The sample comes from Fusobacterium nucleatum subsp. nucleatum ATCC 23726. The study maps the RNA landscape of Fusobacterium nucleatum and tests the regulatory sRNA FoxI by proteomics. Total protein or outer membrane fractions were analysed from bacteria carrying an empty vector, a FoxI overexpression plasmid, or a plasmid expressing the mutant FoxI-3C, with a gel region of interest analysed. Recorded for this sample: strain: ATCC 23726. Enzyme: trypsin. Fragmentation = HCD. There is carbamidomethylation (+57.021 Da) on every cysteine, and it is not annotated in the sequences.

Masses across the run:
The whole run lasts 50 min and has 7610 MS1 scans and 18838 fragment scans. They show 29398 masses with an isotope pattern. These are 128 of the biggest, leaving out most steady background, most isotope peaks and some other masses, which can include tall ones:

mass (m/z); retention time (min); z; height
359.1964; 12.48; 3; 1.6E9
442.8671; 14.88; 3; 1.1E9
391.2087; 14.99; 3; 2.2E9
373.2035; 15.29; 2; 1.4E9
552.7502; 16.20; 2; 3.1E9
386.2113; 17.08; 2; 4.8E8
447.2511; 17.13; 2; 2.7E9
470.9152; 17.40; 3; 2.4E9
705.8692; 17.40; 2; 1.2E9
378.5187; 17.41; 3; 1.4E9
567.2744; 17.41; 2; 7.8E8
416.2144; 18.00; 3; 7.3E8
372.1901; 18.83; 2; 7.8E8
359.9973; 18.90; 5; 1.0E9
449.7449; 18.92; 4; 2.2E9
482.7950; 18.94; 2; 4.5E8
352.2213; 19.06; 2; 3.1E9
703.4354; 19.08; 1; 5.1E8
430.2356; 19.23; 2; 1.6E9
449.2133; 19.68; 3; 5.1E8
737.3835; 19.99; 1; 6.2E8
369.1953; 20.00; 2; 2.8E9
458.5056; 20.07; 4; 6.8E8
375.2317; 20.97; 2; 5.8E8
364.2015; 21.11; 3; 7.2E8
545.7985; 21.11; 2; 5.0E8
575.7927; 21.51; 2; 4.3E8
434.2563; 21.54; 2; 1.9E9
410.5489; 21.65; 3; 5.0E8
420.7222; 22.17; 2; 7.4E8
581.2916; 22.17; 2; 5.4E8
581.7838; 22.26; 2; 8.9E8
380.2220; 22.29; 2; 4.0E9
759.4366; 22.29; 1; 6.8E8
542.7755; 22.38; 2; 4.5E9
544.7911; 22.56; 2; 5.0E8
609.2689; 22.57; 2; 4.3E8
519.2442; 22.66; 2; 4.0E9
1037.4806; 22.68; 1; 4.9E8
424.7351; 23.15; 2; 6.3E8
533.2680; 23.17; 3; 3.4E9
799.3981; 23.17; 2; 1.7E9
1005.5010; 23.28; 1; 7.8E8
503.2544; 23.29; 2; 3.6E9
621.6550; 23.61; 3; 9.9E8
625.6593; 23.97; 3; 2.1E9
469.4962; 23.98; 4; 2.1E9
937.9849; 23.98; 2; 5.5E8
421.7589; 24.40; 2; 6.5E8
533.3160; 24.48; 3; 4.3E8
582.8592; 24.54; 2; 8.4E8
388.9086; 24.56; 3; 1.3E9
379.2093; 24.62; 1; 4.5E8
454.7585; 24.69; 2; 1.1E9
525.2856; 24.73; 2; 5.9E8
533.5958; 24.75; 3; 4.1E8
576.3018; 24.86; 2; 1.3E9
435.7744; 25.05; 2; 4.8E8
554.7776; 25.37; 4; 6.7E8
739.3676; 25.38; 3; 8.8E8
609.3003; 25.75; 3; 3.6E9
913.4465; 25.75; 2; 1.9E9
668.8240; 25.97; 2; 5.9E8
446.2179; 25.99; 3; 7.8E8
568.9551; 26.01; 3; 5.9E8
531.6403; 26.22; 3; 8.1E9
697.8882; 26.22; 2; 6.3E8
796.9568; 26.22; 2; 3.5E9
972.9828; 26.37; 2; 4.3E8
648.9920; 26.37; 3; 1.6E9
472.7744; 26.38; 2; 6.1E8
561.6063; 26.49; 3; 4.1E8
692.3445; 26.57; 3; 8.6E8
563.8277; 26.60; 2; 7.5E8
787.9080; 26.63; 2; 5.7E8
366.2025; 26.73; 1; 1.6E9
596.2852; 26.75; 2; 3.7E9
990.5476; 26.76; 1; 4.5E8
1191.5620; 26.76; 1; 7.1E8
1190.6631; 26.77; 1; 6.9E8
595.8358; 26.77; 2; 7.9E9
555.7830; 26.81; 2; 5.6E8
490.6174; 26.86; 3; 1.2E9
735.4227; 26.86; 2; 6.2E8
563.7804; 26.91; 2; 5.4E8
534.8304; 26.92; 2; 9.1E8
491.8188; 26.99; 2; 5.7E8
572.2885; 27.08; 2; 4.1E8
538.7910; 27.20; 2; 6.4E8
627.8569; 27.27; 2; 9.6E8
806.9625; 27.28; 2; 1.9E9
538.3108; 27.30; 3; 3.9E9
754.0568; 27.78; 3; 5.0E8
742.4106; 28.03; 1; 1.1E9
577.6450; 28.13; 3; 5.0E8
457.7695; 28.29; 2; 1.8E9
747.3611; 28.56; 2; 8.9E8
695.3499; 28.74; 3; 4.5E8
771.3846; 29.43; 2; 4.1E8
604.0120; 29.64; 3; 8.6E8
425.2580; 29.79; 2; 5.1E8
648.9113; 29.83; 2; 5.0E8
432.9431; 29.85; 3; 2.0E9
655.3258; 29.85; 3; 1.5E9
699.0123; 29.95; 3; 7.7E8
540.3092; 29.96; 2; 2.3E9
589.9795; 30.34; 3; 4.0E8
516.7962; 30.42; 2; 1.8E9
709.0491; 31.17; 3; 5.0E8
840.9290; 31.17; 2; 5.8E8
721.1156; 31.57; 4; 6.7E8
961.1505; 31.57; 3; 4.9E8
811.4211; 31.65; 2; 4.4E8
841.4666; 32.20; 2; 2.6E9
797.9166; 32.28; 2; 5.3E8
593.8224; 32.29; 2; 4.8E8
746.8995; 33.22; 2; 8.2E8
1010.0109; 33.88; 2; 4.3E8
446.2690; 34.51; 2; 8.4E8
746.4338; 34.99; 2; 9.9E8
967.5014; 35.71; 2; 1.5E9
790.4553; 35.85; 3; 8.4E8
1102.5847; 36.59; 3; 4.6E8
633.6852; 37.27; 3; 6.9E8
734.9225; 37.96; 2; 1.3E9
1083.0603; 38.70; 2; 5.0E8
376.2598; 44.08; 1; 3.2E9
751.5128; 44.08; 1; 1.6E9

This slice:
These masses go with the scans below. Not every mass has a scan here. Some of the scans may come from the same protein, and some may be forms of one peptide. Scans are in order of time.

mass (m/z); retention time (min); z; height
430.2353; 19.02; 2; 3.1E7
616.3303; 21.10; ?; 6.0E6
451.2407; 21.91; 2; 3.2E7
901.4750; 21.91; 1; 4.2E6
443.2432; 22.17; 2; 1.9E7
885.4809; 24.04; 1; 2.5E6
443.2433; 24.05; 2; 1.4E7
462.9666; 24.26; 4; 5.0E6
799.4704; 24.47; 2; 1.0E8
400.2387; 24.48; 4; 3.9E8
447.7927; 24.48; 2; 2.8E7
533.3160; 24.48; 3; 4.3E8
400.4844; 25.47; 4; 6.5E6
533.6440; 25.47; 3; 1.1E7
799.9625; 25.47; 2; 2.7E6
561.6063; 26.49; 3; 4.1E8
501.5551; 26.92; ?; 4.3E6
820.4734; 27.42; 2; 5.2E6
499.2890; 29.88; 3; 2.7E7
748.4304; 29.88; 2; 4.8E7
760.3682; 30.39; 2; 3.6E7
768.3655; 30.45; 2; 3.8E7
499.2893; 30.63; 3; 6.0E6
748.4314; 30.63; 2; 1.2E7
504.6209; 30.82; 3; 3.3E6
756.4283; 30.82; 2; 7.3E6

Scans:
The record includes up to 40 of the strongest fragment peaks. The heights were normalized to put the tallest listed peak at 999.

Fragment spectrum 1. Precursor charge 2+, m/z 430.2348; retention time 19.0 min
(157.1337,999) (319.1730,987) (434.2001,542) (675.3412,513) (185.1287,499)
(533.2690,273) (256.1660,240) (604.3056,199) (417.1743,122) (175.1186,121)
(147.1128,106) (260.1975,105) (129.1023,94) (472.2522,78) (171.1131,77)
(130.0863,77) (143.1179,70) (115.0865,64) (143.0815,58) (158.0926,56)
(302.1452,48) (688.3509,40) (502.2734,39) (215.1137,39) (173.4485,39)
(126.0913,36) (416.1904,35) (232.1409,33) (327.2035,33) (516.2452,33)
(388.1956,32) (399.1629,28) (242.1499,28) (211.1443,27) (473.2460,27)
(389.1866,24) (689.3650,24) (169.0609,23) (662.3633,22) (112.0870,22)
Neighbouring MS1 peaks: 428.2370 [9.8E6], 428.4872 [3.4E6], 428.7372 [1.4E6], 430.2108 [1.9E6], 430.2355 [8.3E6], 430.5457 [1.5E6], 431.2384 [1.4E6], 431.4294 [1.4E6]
Putative IDs:
1) AIAAVDSGR - 99%
Marked peaks: 112.0870 = imm(R-NH3) | 115.0865 = int. AA-CO | 143.0815 = int. AA | 143.1179 = int. AV-CO | 157.1337 = a2 | 158.0926 = y1-NH3 | 171.1131 = int. AV | 175.1186 = y1 | 185.1287 = b2 | 215.1137 = y2-NH3 | 232.1409 = y2 | 242.1499 = int. AAV | 256.1660 = b3 | 302.1452 = y3-NH3 | 319.1730 = y3 | 327.2035 = b4 | 416.1904 = y4-H2O | 417.1743 = y4-NH3 | 434.2001 = y4 | 516.2452 = y5-NH3 | 533.2690 = y5 | 604.3056 = y6 | 675.3412 = y7

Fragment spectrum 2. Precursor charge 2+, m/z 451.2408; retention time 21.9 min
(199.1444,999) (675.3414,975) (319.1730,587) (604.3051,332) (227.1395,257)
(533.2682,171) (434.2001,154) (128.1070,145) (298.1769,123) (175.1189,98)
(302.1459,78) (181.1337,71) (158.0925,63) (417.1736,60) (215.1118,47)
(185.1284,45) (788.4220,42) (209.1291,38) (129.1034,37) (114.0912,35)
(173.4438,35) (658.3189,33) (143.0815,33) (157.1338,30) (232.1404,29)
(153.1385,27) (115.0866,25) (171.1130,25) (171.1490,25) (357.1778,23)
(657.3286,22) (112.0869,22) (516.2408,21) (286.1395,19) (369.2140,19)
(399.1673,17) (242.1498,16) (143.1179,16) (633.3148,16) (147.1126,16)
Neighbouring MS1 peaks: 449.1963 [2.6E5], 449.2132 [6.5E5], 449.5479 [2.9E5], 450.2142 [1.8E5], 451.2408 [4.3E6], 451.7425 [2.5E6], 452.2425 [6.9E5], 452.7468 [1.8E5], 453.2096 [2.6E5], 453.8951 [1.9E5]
Relative to scan 1, the neutral mass is about 42.01 Da heavier. Shared peaks include that scan's y1, y2, y3, y4, y5, y6 and y7. Shifted by that mass: that scan's b2 to 227.1395, b3 to 298.1769, b4 to 369.2140.
Putative IDs:
1) [Acetyl]-AIAAVDSGR - 85%
Marked peaks: 112.0869 = imm(R-NH3) | 115.0866 = int. AA-CO | 143.0815 = int. AA | 143.1179 = int. AV-CO | 157.1338 = int. IA-CO | 158.0925 = y1-NH3 | 171.1130 = int. AV | 175.1189 = y1 | 185.1284 = int. IA | 199.1444 = a2 | 209.1291 = b2-H2O | 215.1118 = y2-NH3 | 227.1395 = b2 | 232.1404 = y2 | 242.1498 = int. AAV | 286.1395 = int. AVD | 298.1769 = b3 | 302.1459 = y3-NH3 | 319.1730 = y3 | 357.1778 = int. AAVD | 369.2140 = b4 | 417.1736 = y4-NH3 | 434.2001 = y4 | 516.2408 = y5-NH3 | 533.2682 = y5 | 604.3051 = y6 | 657.3286 = y7-H2O | 658.3189 = y7-NH3 | 675.3414 = y7 | 788.4220 = y8

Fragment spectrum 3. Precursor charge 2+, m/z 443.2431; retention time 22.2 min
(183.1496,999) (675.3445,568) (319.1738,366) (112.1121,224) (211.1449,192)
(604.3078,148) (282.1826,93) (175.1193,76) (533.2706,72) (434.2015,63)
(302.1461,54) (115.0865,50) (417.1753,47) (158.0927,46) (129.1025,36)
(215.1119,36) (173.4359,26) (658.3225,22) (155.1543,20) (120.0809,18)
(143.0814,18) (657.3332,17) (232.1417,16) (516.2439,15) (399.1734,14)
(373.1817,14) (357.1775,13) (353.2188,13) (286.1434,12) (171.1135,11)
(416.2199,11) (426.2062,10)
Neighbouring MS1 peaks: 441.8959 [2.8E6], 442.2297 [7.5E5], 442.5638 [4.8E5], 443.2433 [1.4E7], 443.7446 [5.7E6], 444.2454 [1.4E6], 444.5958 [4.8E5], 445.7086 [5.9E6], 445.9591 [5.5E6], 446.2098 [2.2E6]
Against scan 1, the neutral mass is about 26.02 Da heavier. Recurring here: scan 1's y1, y2, y3, y4, y5, y6 and y7. Moved by the same mass: scan 1's b2 to 211.1449, b3 to 282.1826, b4 to 353.2188.
Putative IDs:
1) [Delta:H(2)C(2)]-AIAAVDSGR - 85%
Marked peaks: 115.0865 = int. AA-CO | 143.0814 = int. AA | 158.0927 = y1-NH3 | 171.1135 = int. AV | 175.1193 = y1 | 183.1496 = a2 | 211.1449 = b2 | 215.1119 = y2-NH3 | 232.1417 = y2 | 282.1826 = b3 | 286.1434 = int. AVD | 302.1461 = y3-NH3 | 319.1738 = y3 | 353.2188 = b4 | 357.1775 = int. AAVD | 417.1753 = y4-NH3 | 434.2015 = y4 | 516.2439 = y5-NH3 | 533.2706 = y5 | 604.3078 = y6 | 657.3332 = y7-H2O | 658.3225 = y7-NH3 | 675.3445 = y7

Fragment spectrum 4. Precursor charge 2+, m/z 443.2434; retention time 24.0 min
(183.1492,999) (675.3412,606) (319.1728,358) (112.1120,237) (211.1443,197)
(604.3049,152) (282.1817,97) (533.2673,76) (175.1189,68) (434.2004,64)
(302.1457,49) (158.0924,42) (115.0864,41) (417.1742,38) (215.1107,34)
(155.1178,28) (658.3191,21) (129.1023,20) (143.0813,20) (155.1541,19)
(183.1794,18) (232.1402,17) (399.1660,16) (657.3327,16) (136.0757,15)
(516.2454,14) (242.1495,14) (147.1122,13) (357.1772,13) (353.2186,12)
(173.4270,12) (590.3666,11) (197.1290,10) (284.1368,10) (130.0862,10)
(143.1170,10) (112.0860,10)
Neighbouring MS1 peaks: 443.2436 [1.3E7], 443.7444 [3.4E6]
The same precursor as scan 3, but 2 min later. Recurring here: scan 3's b4, y1, y2, y3, y4, y5, y6 and y7.
Putative IDs:
1) [Delta:H(2)C(2)]-AIAAVDSGR - 85%
Marked peaks: 112.0860 = imm(R-NH3) | 115.0864 = int. AA-CO | 143.0813 = int. AA | 158.0924 = y1-NH3 | 175.1189 = y1 | 183.1492 = a2 | 211.1443 = b2 | 215.1107 = y2-NH3 | 232.1402 = y2 | 242.1495 = int. AAV | 282.1817 = b3 | 302.1457 = y3-NH3 | 319.1728 = y3 | 353.2186 = b4 | 357.1772 = int. AAVD | 417.1742 = y4-NH3 | 434.2004 = y4 | 516.2454 = y5-NH3 | 533.2673 = y5 | 604.3049 = y6 | 657.3327 = y7-H2O | 658.3191 = y7-NH3 | 675.3412 = y7

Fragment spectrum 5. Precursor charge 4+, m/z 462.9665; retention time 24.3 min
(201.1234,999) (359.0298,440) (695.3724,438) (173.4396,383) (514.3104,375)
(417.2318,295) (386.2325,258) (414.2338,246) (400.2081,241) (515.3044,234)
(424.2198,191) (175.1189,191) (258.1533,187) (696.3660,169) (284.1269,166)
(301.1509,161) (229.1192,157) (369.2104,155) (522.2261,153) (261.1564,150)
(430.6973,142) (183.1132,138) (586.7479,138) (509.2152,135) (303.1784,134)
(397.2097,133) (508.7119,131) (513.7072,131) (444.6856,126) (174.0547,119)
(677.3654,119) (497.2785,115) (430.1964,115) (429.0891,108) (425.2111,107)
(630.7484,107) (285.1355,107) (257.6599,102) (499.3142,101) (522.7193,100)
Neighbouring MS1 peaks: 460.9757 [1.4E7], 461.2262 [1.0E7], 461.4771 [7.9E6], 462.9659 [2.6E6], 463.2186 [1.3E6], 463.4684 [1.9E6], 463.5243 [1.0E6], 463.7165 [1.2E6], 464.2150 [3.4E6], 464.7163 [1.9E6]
Putative IDs:
1) KGDIIFDTDEYPNRK + a calcium ion in place of two protons (+37.947 Da) (site open) - 40%
Marked peaks: 257.6599 = y4^2+ | 284.1269 = b3-NH3 | 301.1509 = b3 | 397.2097 = b4-NH3 | 414.2338 = b4 | 497.2785 = y4-NH3 | 513.7072 = b9-NH3^2+ | 514.3104 = y4 | 522.2261 = b9^2+ | 586.7479 = b10^2+ | 677.3654 = y5

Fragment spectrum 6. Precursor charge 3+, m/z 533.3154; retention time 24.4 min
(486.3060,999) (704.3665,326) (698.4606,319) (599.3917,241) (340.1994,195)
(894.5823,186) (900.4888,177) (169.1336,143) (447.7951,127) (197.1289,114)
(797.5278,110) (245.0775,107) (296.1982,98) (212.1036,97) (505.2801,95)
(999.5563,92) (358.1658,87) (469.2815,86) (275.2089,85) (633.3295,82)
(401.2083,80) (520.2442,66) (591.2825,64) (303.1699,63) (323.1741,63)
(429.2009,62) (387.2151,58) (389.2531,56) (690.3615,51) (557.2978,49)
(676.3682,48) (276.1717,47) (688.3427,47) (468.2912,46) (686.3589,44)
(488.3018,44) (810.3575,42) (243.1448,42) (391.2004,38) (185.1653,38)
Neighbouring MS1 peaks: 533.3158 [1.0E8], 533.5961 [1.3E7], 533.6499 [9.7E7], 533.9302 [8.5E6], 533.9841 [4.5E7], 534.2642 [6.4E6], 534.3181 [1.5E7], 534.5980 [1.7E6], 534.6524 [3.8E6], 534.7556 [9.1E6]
Putative IDs:
1) FKDEIAPVVIPNKK - 99%
Marked peaks: 169.1336 = int. PV-CO | 197.1289 = int. PV | 212.1036 = int. PN | 243.1448 = int. NK | 245.0775 = int. DE | 275.2089 = y2 | 276.1717 = b2 | 296.1982 = int. PVV | 340.1994 = int. PNK | 358.1658 = int. DEI | 389.2531 = y3 | 391.2004 = b3 | 429.2009 = int. DEIA | 447.7951 = y8^2+ | 469.2815 = y4-NH3 | 486.3060 = y4 | 520.2442 = b4 | 599.3917 = y5 | 633.3295 = b5 | 676.3682 = a6 | 686.3589 = b6-H2O | 698.4606 = y6 | 704.3665 = b6 | 797.5278 = y7 | 894.5823 = y8 | 900.4888 = b8 | 999.5563 = b9

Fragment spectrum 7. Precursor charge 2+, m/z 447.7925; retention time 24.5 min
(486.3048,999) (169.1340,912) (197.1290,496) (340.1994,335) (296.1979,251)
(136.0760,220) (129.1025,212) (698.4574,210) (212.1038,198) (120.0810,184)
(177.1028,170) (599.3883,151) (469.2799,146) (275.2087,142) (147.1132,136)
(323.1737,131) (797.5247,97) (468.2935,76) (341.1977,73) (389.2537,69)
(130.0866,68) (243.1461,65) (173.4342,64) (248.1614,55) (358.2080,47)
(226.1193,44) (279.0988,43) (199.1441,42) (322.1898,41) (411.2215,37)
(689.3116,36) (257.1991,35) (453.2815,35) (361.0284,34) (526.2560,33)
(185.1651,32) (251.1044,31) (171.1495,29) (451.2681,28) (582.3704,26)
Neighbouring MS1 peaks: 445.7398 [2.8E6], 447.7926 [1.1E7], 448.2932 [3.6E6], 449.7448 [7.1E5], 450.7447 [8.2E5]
Relative to scan 6, this peptide measures about 703.35 Da lighter. The two peak together, so the shorter may have broken off the longer in the ion source. Shared peaks include that scan's y2, y3, y4, y5, y6 and y7. Shifted by that mass: scan 6's b8 to 197.1290 (b2 here), b9 to 296.1979 (b3 here).
Putative IDs:
1) PVVIPNKK - 99%
Marked peaks: 129.1025 = y1-H2O | 130.0866 = y1-NH3 | 147.1132 = y1 | 169.1340 = a2 | 171.1495 = int. VV-CO | 197.1290 = b2 | 199.1441 = int. VV | 212.1038 = int. PN | 243.1461 = int. NK | 257.1991 = y2-H2O | 275.2087 = y2 | 296.1979 = b3 | 340.1994 = int. PNK | 389.2537 = y3 | 453.2815 = int. IPNK | 468.2935 = y4-H2O | 469.2799 = y4-NH3 | 486.3048 = y4 | 599.3883 = y5 | 698.4574 = y6 | 797.5247 = y7

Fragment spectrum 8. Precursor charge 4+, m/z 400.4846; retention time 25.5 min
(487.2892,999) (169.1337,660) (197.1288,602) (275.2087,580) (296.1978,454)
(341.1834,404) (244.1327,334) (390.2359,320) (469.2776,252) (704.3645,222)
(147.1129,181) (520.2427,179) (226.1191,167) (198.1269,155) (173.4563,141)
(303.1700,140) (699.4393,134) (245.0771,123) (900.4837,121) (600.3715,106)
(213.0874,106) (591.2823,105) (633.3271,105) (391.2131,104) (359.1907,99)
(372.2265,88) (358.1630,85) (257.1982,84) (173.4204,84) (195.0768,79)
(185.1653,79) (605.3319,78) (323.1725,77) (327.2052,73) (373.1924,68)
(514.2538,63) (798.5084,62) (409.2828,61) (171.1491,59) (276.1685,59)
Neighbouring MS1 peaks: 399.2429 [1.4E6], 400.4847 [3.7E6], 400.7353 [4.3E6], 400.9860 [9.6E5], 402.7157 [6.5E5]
Relative to scan 6, the neutral mass is about 0.98 Da heavier. Recurring here: that scan's b2, b4, b5, b6, b8 and y2. Shifted by that mass: scan 6's y3 to 390.2359, y4 to 487.2892, y5 to 600.3715, y6 to 699.4393, y7 to 798.5084.
Putative IDs:
1) FKDEIAPVVIPN[Deamidated]KK - 99%
Marked peaks: 147.1129 = y1 | 257.1982 = y2-H2O | 275.2087 = y2 | 276.1685 = b2 | 296.1978 = int. PVV | 341.1834 = int. PN[Deamidated]K | 358.1630 = int. DEI | 372.2265 = y3-H2O | 373.1924 = b3-H2O | 390.2359 = y3 | 409.2828 = int. PVVI | 469.2776 = y4-H2O | 487.2892 = y4 | 520.2427 = b4 | 600.3715 = y5 | 605.3319 = a5 | 633.3271 = b5 | 699.4393 = y6 | 704.3645 = b6 | 798.5084 = y7 | 900.4837 = b8

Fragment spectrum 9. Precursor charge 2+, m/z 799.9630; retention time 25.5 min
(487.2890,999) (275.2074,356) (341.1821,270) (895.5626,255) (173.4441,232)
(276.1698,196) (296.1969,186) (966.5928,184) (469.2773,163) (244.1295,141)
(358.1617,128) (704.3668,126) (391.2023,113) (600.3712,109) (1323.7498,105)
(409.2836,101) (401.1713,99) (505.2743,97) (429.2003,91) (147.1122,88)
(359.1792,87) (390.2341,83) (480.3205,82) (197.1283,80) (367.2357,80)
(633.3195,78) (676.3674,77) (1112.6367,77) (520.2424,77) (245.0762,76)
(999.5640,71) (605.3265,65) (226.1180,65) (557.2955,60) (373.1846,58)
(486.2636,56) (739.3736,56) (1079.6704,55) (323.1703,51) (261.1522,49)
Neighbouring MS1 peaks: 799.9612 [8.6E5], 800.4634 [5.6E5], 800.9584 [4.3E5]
Same neutral mass as scan 8, at another charge and at about the same time. Recurring here: scan 8's b4, b5, b6, y1, y2, y3, y4 and y5.
Putative IDs:
1) FKDEIAPVVIPN[Deamidated]KK - 98%
Marked peaks: 147.1122 = y1 | 197.1283 = int. PV | 244.1295 = int. KD | 245.0762 = int. DE | 275.2074 = y2 | 276.1698 = b2 | 296.1969 = int. PVV | 341.1821 = int. PN[Deamidated]K | 358.1617 = int. DEI | 367.2357 = int. APVV | 373.1846 = b3-H2O | 390.2341 = y3 | 391.2023 = b3 | 409.2836 = int. PVVI | 429.2003 = int. DEIA | 469.2773 = y4-H2O | 487.2890 = y4 | 520.2424 = b4 | 600.3712 = y5 | 605.3265 = a5 | 633.3195 = b5 | 676.3674 = a6 | 704.3668 = b6 | 895.5626 = y8 | 966.5928 = y9 | 999.5640 = b9 | 1079.6704 = y10 | 1112.6367 = b10 | 1323.7498 = y12

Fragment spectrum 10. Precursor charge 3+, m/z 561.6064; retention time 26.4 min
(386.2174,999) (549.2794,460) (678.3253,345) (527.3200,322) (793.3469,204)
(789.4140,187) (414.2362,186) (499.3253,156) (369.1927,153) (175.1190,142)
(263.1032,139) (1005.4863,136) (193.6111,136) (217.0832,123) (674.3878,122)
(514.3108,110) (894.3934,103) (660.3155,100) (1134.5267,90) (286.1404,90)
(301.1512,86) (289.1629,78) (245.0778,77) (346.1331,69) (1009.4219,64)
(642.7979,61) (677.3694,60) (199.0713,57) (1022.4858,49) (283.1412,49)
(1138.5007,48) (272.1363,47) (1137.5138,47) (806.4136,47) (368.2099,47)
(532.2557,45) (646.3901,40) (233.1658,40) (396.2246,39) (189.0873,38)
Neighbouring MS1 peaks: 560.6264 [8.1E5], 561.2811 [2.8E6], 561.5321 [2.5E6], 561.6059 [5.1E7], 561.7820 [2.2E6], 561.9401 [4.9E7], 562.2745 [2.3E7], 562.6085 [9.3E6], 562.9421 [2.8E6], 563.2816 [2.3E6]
Putative IDs:
1) KGDIIFDTDEYPNR - 99%
Marked peaks: 175.1190 = y1 | 189.0873 = int. DT-CO | 193.6111 = y3^2+ | 199.0713 = int. DT-H2O | 217.0832 = int. DT | 245.0778 = int. DE | 263.1032 = int. FD | 272.1363 = y2-NH3 | 283.1412 = b3-H2O | 286.1404 = int. GDI | 289.1629 = y2 | 301.1512 = b3 | 369.1927 = y3-NH3 | 386.2174 = y3 | 396.2246 = b4-H2O | 414.2362 = b4 | 499.3253 = a5 | 527.3200 = b5 | 532.2557 = y4-NH3 | 549.2794 = y4 | 646.3901 = a6 | 660.3155 = y5-H2O | 674.3878 = b6 | 678.3253 = y5 | 789.4140 = b7 | 793.3469 = y6 | 894.3934 = y7 | 1005.4863 = b9 | 1009.4219 = y8 | 1134.5267 = b10

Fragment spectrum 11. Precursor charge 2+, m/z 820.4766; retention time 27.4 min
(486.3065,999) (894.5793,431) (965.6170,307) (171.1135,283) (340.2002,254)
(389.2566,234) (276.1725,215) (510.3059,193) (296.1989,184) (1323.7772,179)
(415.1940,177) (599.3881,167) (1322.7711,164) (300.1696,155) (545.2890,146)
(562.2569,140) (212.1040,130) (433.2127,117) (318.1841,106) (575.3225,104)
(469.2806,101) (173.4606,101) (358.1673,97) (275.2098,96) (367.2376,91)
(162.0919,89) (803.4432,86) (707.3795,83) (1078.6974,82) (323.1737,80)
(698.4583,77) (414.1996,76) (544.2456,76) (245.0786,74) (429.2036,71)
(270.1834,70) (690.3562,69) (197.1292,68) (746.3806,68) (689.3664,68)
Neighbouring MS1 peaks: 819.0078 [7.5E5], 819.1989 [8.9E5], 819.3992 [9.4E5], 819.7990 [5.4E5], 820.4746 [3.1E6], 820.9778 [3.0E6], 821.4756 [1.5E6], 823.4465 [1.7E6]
Against scan 6, this peptide measures about 42.01 Da heavier. Shared peaks include that scan's y2, y3, y4, y5, y6 and y8. Moved by the same mass: scan 6's b2 to 318.1841, b3 to 433.2127, b4 to 562.2569, b6 to 746.3806.
Putative IDs:
1) [Acetyl]-FKDEIAPVVIPNKK - 80%
Marked peaks: 162.0919 = a1 | 197.1292 = int. PV | 212.1040 = int. PN | 245.0786 = int. DE | 275.2098 = y2 | 296.1989 = int. PVV | 300.1696 = b2-H2O | 318.1841 = b2 | 340.2002 = int. PNK | 367.2376 = int. APVV | 389.2566 = y3 | 415.1940 = b3-H2O | 429.2036 = int. DEIA | 433.2127 = b3 | 469.2806 = y4-NH3 | 486.3065 = y4 | 544.2456 = b4-H2O | 562.2569 = b4 | 599.3881 = y5 | 698.4583 = y6 | 746.3806 = b6 | 894.5793 = y8 | 965.6170 = y9 | 1078.6974 = y10 | 1322.7711 = y12 | 1323.7772 = y12 isotope

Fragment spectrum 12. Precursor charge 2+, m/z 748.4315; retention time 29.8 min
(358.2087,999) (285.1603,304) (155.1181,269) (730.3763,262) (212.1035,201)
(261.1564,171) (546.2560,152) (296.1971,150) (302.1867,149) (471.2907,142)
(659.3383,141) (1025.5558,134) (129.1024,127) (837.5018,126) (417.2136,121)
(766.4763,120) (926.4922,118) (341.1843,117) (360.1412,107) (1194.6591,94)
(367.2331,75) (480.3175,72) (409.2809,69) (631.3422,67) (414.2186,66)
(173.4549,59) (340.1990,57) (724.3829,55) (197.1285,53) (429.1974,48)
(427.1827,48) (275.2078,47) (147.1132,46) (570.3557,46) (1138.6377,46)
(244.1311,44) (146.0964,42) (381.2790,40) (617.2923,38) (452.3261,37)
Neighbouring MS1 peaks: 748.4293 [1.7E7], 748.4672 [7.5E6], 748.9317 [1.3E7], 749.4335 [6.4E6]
Putative IDs:
1) [Delta:H(2)C(2)]-FKDEIAPVVIPNK - 85%
Marked peaks: 129.1024 = y1-H2O | 146.0964 = a1 | 147.1132 = y1 | 197.1285 = int. PV | 212.1035 = int. PN | 244.1311 = y2-NH3 | 261.1564 = y2 | 285.1603 = b2-NH3 | 296.1971 = int. PVV | 302.1867 = b2 | 340.1990 = y3-H2O | 341.1843 = y3-NH3 | 358.2087 = y3 | 367.2331 = int. APVV | 409.2809 = int. PVVI | 414.2186 = b7^2+ | 417.2136 = b3 | 429.1974 = int. DEIA | 471.2907 = y4 | 546.2560 = b4 | 570.3557 = y5 | 631.3422 = a5 | 659.3383 = b5 | 730.3763 = b6 | 766.4763 = y7 | 926.4922 = b8 | 1025.5558 = b9 | 1138.6377 = b10 | 1194.6591 = y11

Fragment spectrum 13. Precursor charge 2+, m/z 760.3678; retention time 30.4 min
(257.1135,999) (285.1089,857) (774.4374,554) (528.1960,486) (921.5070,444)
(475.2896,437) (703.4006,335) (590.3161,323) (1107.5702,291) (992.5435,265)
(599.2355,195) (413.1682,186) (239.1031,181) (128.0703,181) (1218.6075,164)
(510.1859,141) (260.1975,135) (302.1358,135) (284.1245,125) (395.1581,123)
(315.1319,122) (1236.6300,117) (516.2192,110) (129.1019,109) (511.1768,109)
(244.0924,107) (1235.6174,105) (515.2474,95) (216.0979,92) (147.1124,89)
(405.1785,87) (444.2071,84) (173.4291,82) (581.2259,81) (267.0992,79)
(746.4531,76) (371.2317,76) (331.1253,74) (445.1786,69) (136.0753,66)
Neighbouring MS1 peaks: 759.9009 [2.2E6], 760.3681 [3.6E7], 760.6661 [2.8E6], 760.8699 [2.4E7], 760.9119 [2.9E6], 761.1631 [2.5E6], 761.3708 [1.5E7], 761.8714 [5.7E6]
Putative IDs:
1) [Delta:H(2)C(2)]-EEQDAFALDSQLK - 85%
Marked peaks: 128.0703 = a1 | 129.1019 = y1-H2O | 147.1124 = y1 | 216.0979 = int. SQ | 244.0924 = int. QD | 257.1135 = a2 | 260.1975 = y2 | 267.0992 = b2-H2O | 285.1089 = b2 | 315.1319 = int. QDA | 331.1253 = int. DSQ | 371.2317 = y3-NH3 | 395.1581 = b3-H2O | 405.1785 = int. DAFA | 413.1682 = b3 | 444.2071 = int. LDSQ | 475.2896 = y4 | 510.1859 = b4-H2O | 528.1960 = b4 | 581.2259 = b5-H2O | 590.3161 = y5 | 599.2355 = b5 | 703.4006 = y6 | 774.4374 = y7 | 921.5070 = y8 | 992.5435 = y9 | 1107.5702 = y10 | 1218.6075 = y11-NH3

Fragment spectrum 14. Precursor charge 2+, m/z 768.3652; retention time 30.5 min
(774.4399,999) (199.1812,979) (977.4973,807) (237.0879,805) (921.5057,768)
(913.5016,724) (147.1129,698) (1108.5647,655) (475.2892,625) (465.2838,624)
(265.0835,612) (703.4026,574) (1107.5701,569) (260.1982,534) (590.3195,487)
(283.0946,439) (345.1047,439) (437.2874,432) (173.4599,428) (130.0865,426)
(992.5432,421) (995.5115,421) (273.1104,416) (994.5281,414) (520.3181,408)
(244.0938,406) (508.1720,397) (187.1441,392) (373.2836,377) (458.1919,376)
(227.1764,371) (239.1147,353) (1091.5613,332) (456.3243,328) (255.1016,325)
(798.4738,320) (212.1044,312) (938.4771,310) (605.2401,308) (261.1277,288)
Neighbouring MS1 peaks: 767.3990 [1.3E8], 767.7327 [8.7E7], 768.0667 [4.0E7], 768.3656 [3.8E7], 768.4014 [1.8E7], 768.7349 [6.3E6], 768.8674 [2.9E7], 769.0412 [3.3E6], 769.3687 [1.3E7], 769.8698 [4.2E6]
Against scan 13, the neutral mass is about 15.99 Da heavier. The peaks in common include scan 13's y2, y4, y5, y6, y7, y8, y9 and y10.
Putative IDs:
1) [Acetyl]-EEQDAFALDSQLK - 70%
Marked peaks: 130.0865 = y1-NH3 | 147.1129 = y1 | 260.1982 = y2 | 273.1104 = a2 | 283.0946 = b2-H2O | 475.2892 = y4 | 590.3195 = y5 | 703.4026 = y6 | 774.4399 = y7 | 921.5057 = y8 | 992.5432 = y9 | 1107.5701 = y10 | 1108.5647 = y10 isotope

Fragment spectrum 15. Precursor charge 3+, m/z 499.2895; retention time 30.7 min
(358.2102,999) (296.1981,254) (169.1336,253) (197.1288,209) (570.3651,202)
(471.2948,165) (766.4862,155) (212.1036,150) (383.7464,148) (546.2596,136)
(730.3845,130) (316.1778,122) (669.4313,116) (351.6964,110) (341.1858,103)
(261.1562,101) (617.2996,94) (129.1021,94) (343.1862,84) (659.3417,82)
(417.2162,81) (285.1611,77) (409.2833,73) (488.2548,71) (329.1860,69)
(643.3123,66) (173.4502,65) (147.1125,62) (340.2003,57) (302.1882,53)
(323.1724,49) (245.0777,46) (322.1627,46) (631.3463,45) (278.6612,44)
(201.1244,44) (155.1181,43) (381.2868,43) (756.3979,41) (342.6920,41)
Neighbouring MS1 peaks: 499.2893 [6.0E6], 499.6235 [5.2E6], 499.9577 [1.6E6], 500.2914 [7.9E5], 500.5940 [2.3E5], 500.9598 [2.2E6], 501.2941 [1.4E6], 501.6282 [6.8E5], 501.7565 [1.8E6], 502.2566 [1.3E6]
The same neutral mass as scan 12, in a different charge state. Recurring here: that scan's b5, b6, y1, y2, y3, y4, y5 and y7.
Putative IDs:
1) [Delta:H(2)C(2)]-FKDEIAPVVIPNK - 85%
Marked peaks: 129.1021 = y1-H2O | 147.1125 = y1 | 169.1336 = int. PV-CO | 197.1288 = int. PV | 212.1036 = int. PN | 245.0777 = int. DE | 261.1562 = y2 | 285.1611 = b2-NH3 | 296.1981 = int. PVV | 302.1882 = b2 | 340.2003 = y3-H2O | 341.1858 = y3-NH3 | 358.2102 = y3 | 383.7464 = y7^2+ | 409.2833 = int. PVVI | 417.2162 = b3 | 471.2948 = y4 | 546.2596 = b4 | 570.3651 = y5 | 631.3463 = a5 | 659.3417 = b5 | 669.4313 = y6 | 730.3845 = b6 | 766.4862 = y7

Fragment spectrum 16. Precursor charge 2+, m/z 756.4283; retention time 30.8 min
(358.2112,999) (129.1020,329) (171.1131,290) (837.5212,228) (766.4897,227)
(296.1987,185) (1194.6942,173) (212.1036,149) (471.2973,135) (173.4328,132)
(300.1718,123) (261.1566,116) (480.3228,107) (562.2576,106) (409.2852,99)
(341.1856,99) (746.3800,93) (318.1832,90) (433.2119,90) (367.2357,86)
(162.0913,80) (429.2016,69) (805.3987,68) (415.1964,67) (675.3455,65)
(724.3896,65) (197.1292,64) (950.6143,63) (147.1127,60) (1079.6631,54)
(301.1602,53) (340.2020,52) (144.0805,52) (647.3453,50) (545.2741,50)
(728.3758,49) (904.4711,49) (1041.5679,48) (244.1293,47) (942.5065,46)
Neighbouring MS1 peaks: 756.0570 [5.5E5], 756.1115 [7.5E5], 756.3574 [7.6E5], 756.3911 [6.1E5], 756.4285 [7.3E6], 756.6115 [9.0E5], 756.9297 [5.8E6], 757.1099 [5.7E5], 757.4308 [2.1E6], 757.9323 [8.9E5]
Compared with scan 12, this peptide measures about 15.99 Da heavier. Recurring here: scan 12's y1, y2, y3, y4 and y7. Shifted by that mass: scan 12's b2 to 318.1832, b3 to 433.2119, b4 to 562.2576, b5 to 675.3455, b6 to 746.3800.
Putative IDs:
1) [Acetyl]-FKDEIAPVVIPNK - 85%
Marked peaks: 129.1020 = y1-H2O | 147.1127 = y1 | 162.0913 = a1 | 197.1292 = int. PV | 212.1036 = int. PN | 244.1293 = y2-NH3 | 261.1566 = y2 | 296.1987 = int. PVV | 300.1718 = b2-H2O | 301.1602 = b2-NH3 | 318.1832 = b2 | 340.2020 = y3-H2O | 341.1856 = y3-NH3 | 358.2112 = y3 | 367.2357 = int. APVV | 409.2852 = int. PVVI | 415.1964 = b3-H2O | 429.2016 = int. DEIA | 433.2119 = b3 | 471.2973 = y4 | 562.2576 = b4 | 647.3453 = a5 | 675.3455 = b5 | 728.3758 = b6-H2O | 746.3800 = b6 | 766.4897 = y7 | 837.5212 = y8 | 942.5065 = b8 | 950.6143 = y9 | 1041.5679 = b9 | 1079.6631 = y10 | 1194.6942 = y11

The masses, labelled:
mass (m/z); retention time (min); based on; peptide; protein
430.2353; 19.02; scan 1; AIAAVDSGR; atoB
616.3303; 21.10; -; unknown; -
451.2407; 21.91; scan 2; [Acetyl]-AIAAVDSGR; atoB
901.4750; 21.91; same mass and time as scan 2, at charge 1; [Acetyl]-AIAAVDSGR; atoB
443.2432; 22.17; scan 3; [Delta:H(2)C(2)]-AIAAVDSGR; atoB
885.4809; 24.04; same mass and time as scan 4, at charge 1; [Delta:H(2)C(2)]-AIAAVDSGR; atoB
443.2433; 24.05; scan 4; [Delta:H(2)C(2)]-AIAAVDSGR; atoB
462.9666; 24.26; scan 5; KGDIIFDTDEYPNRK with a calcium ion in place of two protons (+37.947 Da) (unlocalised) (only a guess); atoB, if the peptide is right
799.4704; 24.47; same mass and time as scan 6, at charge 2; FKDEIAPVVIPNKK; atoB
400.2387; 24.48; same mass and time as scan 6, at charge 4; FKDEIAPVVIPNKK; atoB
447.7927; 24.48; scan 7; PVVIPNKK; atoB
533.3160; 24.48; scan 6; FKDEIAPVVIPNKK; atoB
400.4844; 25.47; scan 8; FKDEIAPVVIPN[Deamidated]KK; atoB
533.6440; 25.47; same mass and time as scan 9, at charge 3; FKDEIAPVVIPN[Deamidated]KK; atoB
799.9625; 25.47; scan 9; FKDEIAPVVIPN[Deamidated]KK; atoB
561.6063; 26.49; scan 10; KGDIIFDTDEYPNR; atoB
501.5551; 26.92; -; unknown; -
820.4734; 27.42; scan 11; [Acetyl]-FKDEIAPVVIPNKK (uncertain); atoB, if the peptide is right
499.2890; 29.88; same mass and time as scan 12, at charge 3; [Delta:H(2)C(2)]-FKDEIAPVVIPNK; atoB
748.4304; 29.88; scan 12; [Delta:H(2)C(2)]-FKDEIAPVVIPNK; atoB
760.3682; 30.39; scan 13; [Delta:H(2)C(2)]-EEQDAFALDSQLK; atoB
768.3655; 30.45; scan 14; [Acetyl]-EEQDAFALDSQLK (uncertain); atoB, if the peptide is right
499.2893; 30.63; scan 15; [Delta:H(2)C(2)]-FKDEIAPVVIPNK; atoB
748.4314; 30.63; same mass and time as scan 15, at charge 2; [Delta:H(2)C(2)]-FKDEIAPVVIPNK; atoB
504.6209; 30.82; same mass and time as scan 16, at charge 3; [Acetyl]-FKDEIAPVVIPNK; atoB
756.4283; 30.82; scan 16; [Acetyl]-FKDEIAPVVIPNK; atoB

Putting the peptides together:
- Scans 1, 2, 3, 4, 6, 7, 8, 9, 10, 12, 13, 15 and 16: 6 peptides of Acetyl-CoA C-acetyltransferase (atoB, D5RE94). These scans cover residues 174-222 of its 402 residues. Scans 5, 11 and 14 may belong here too.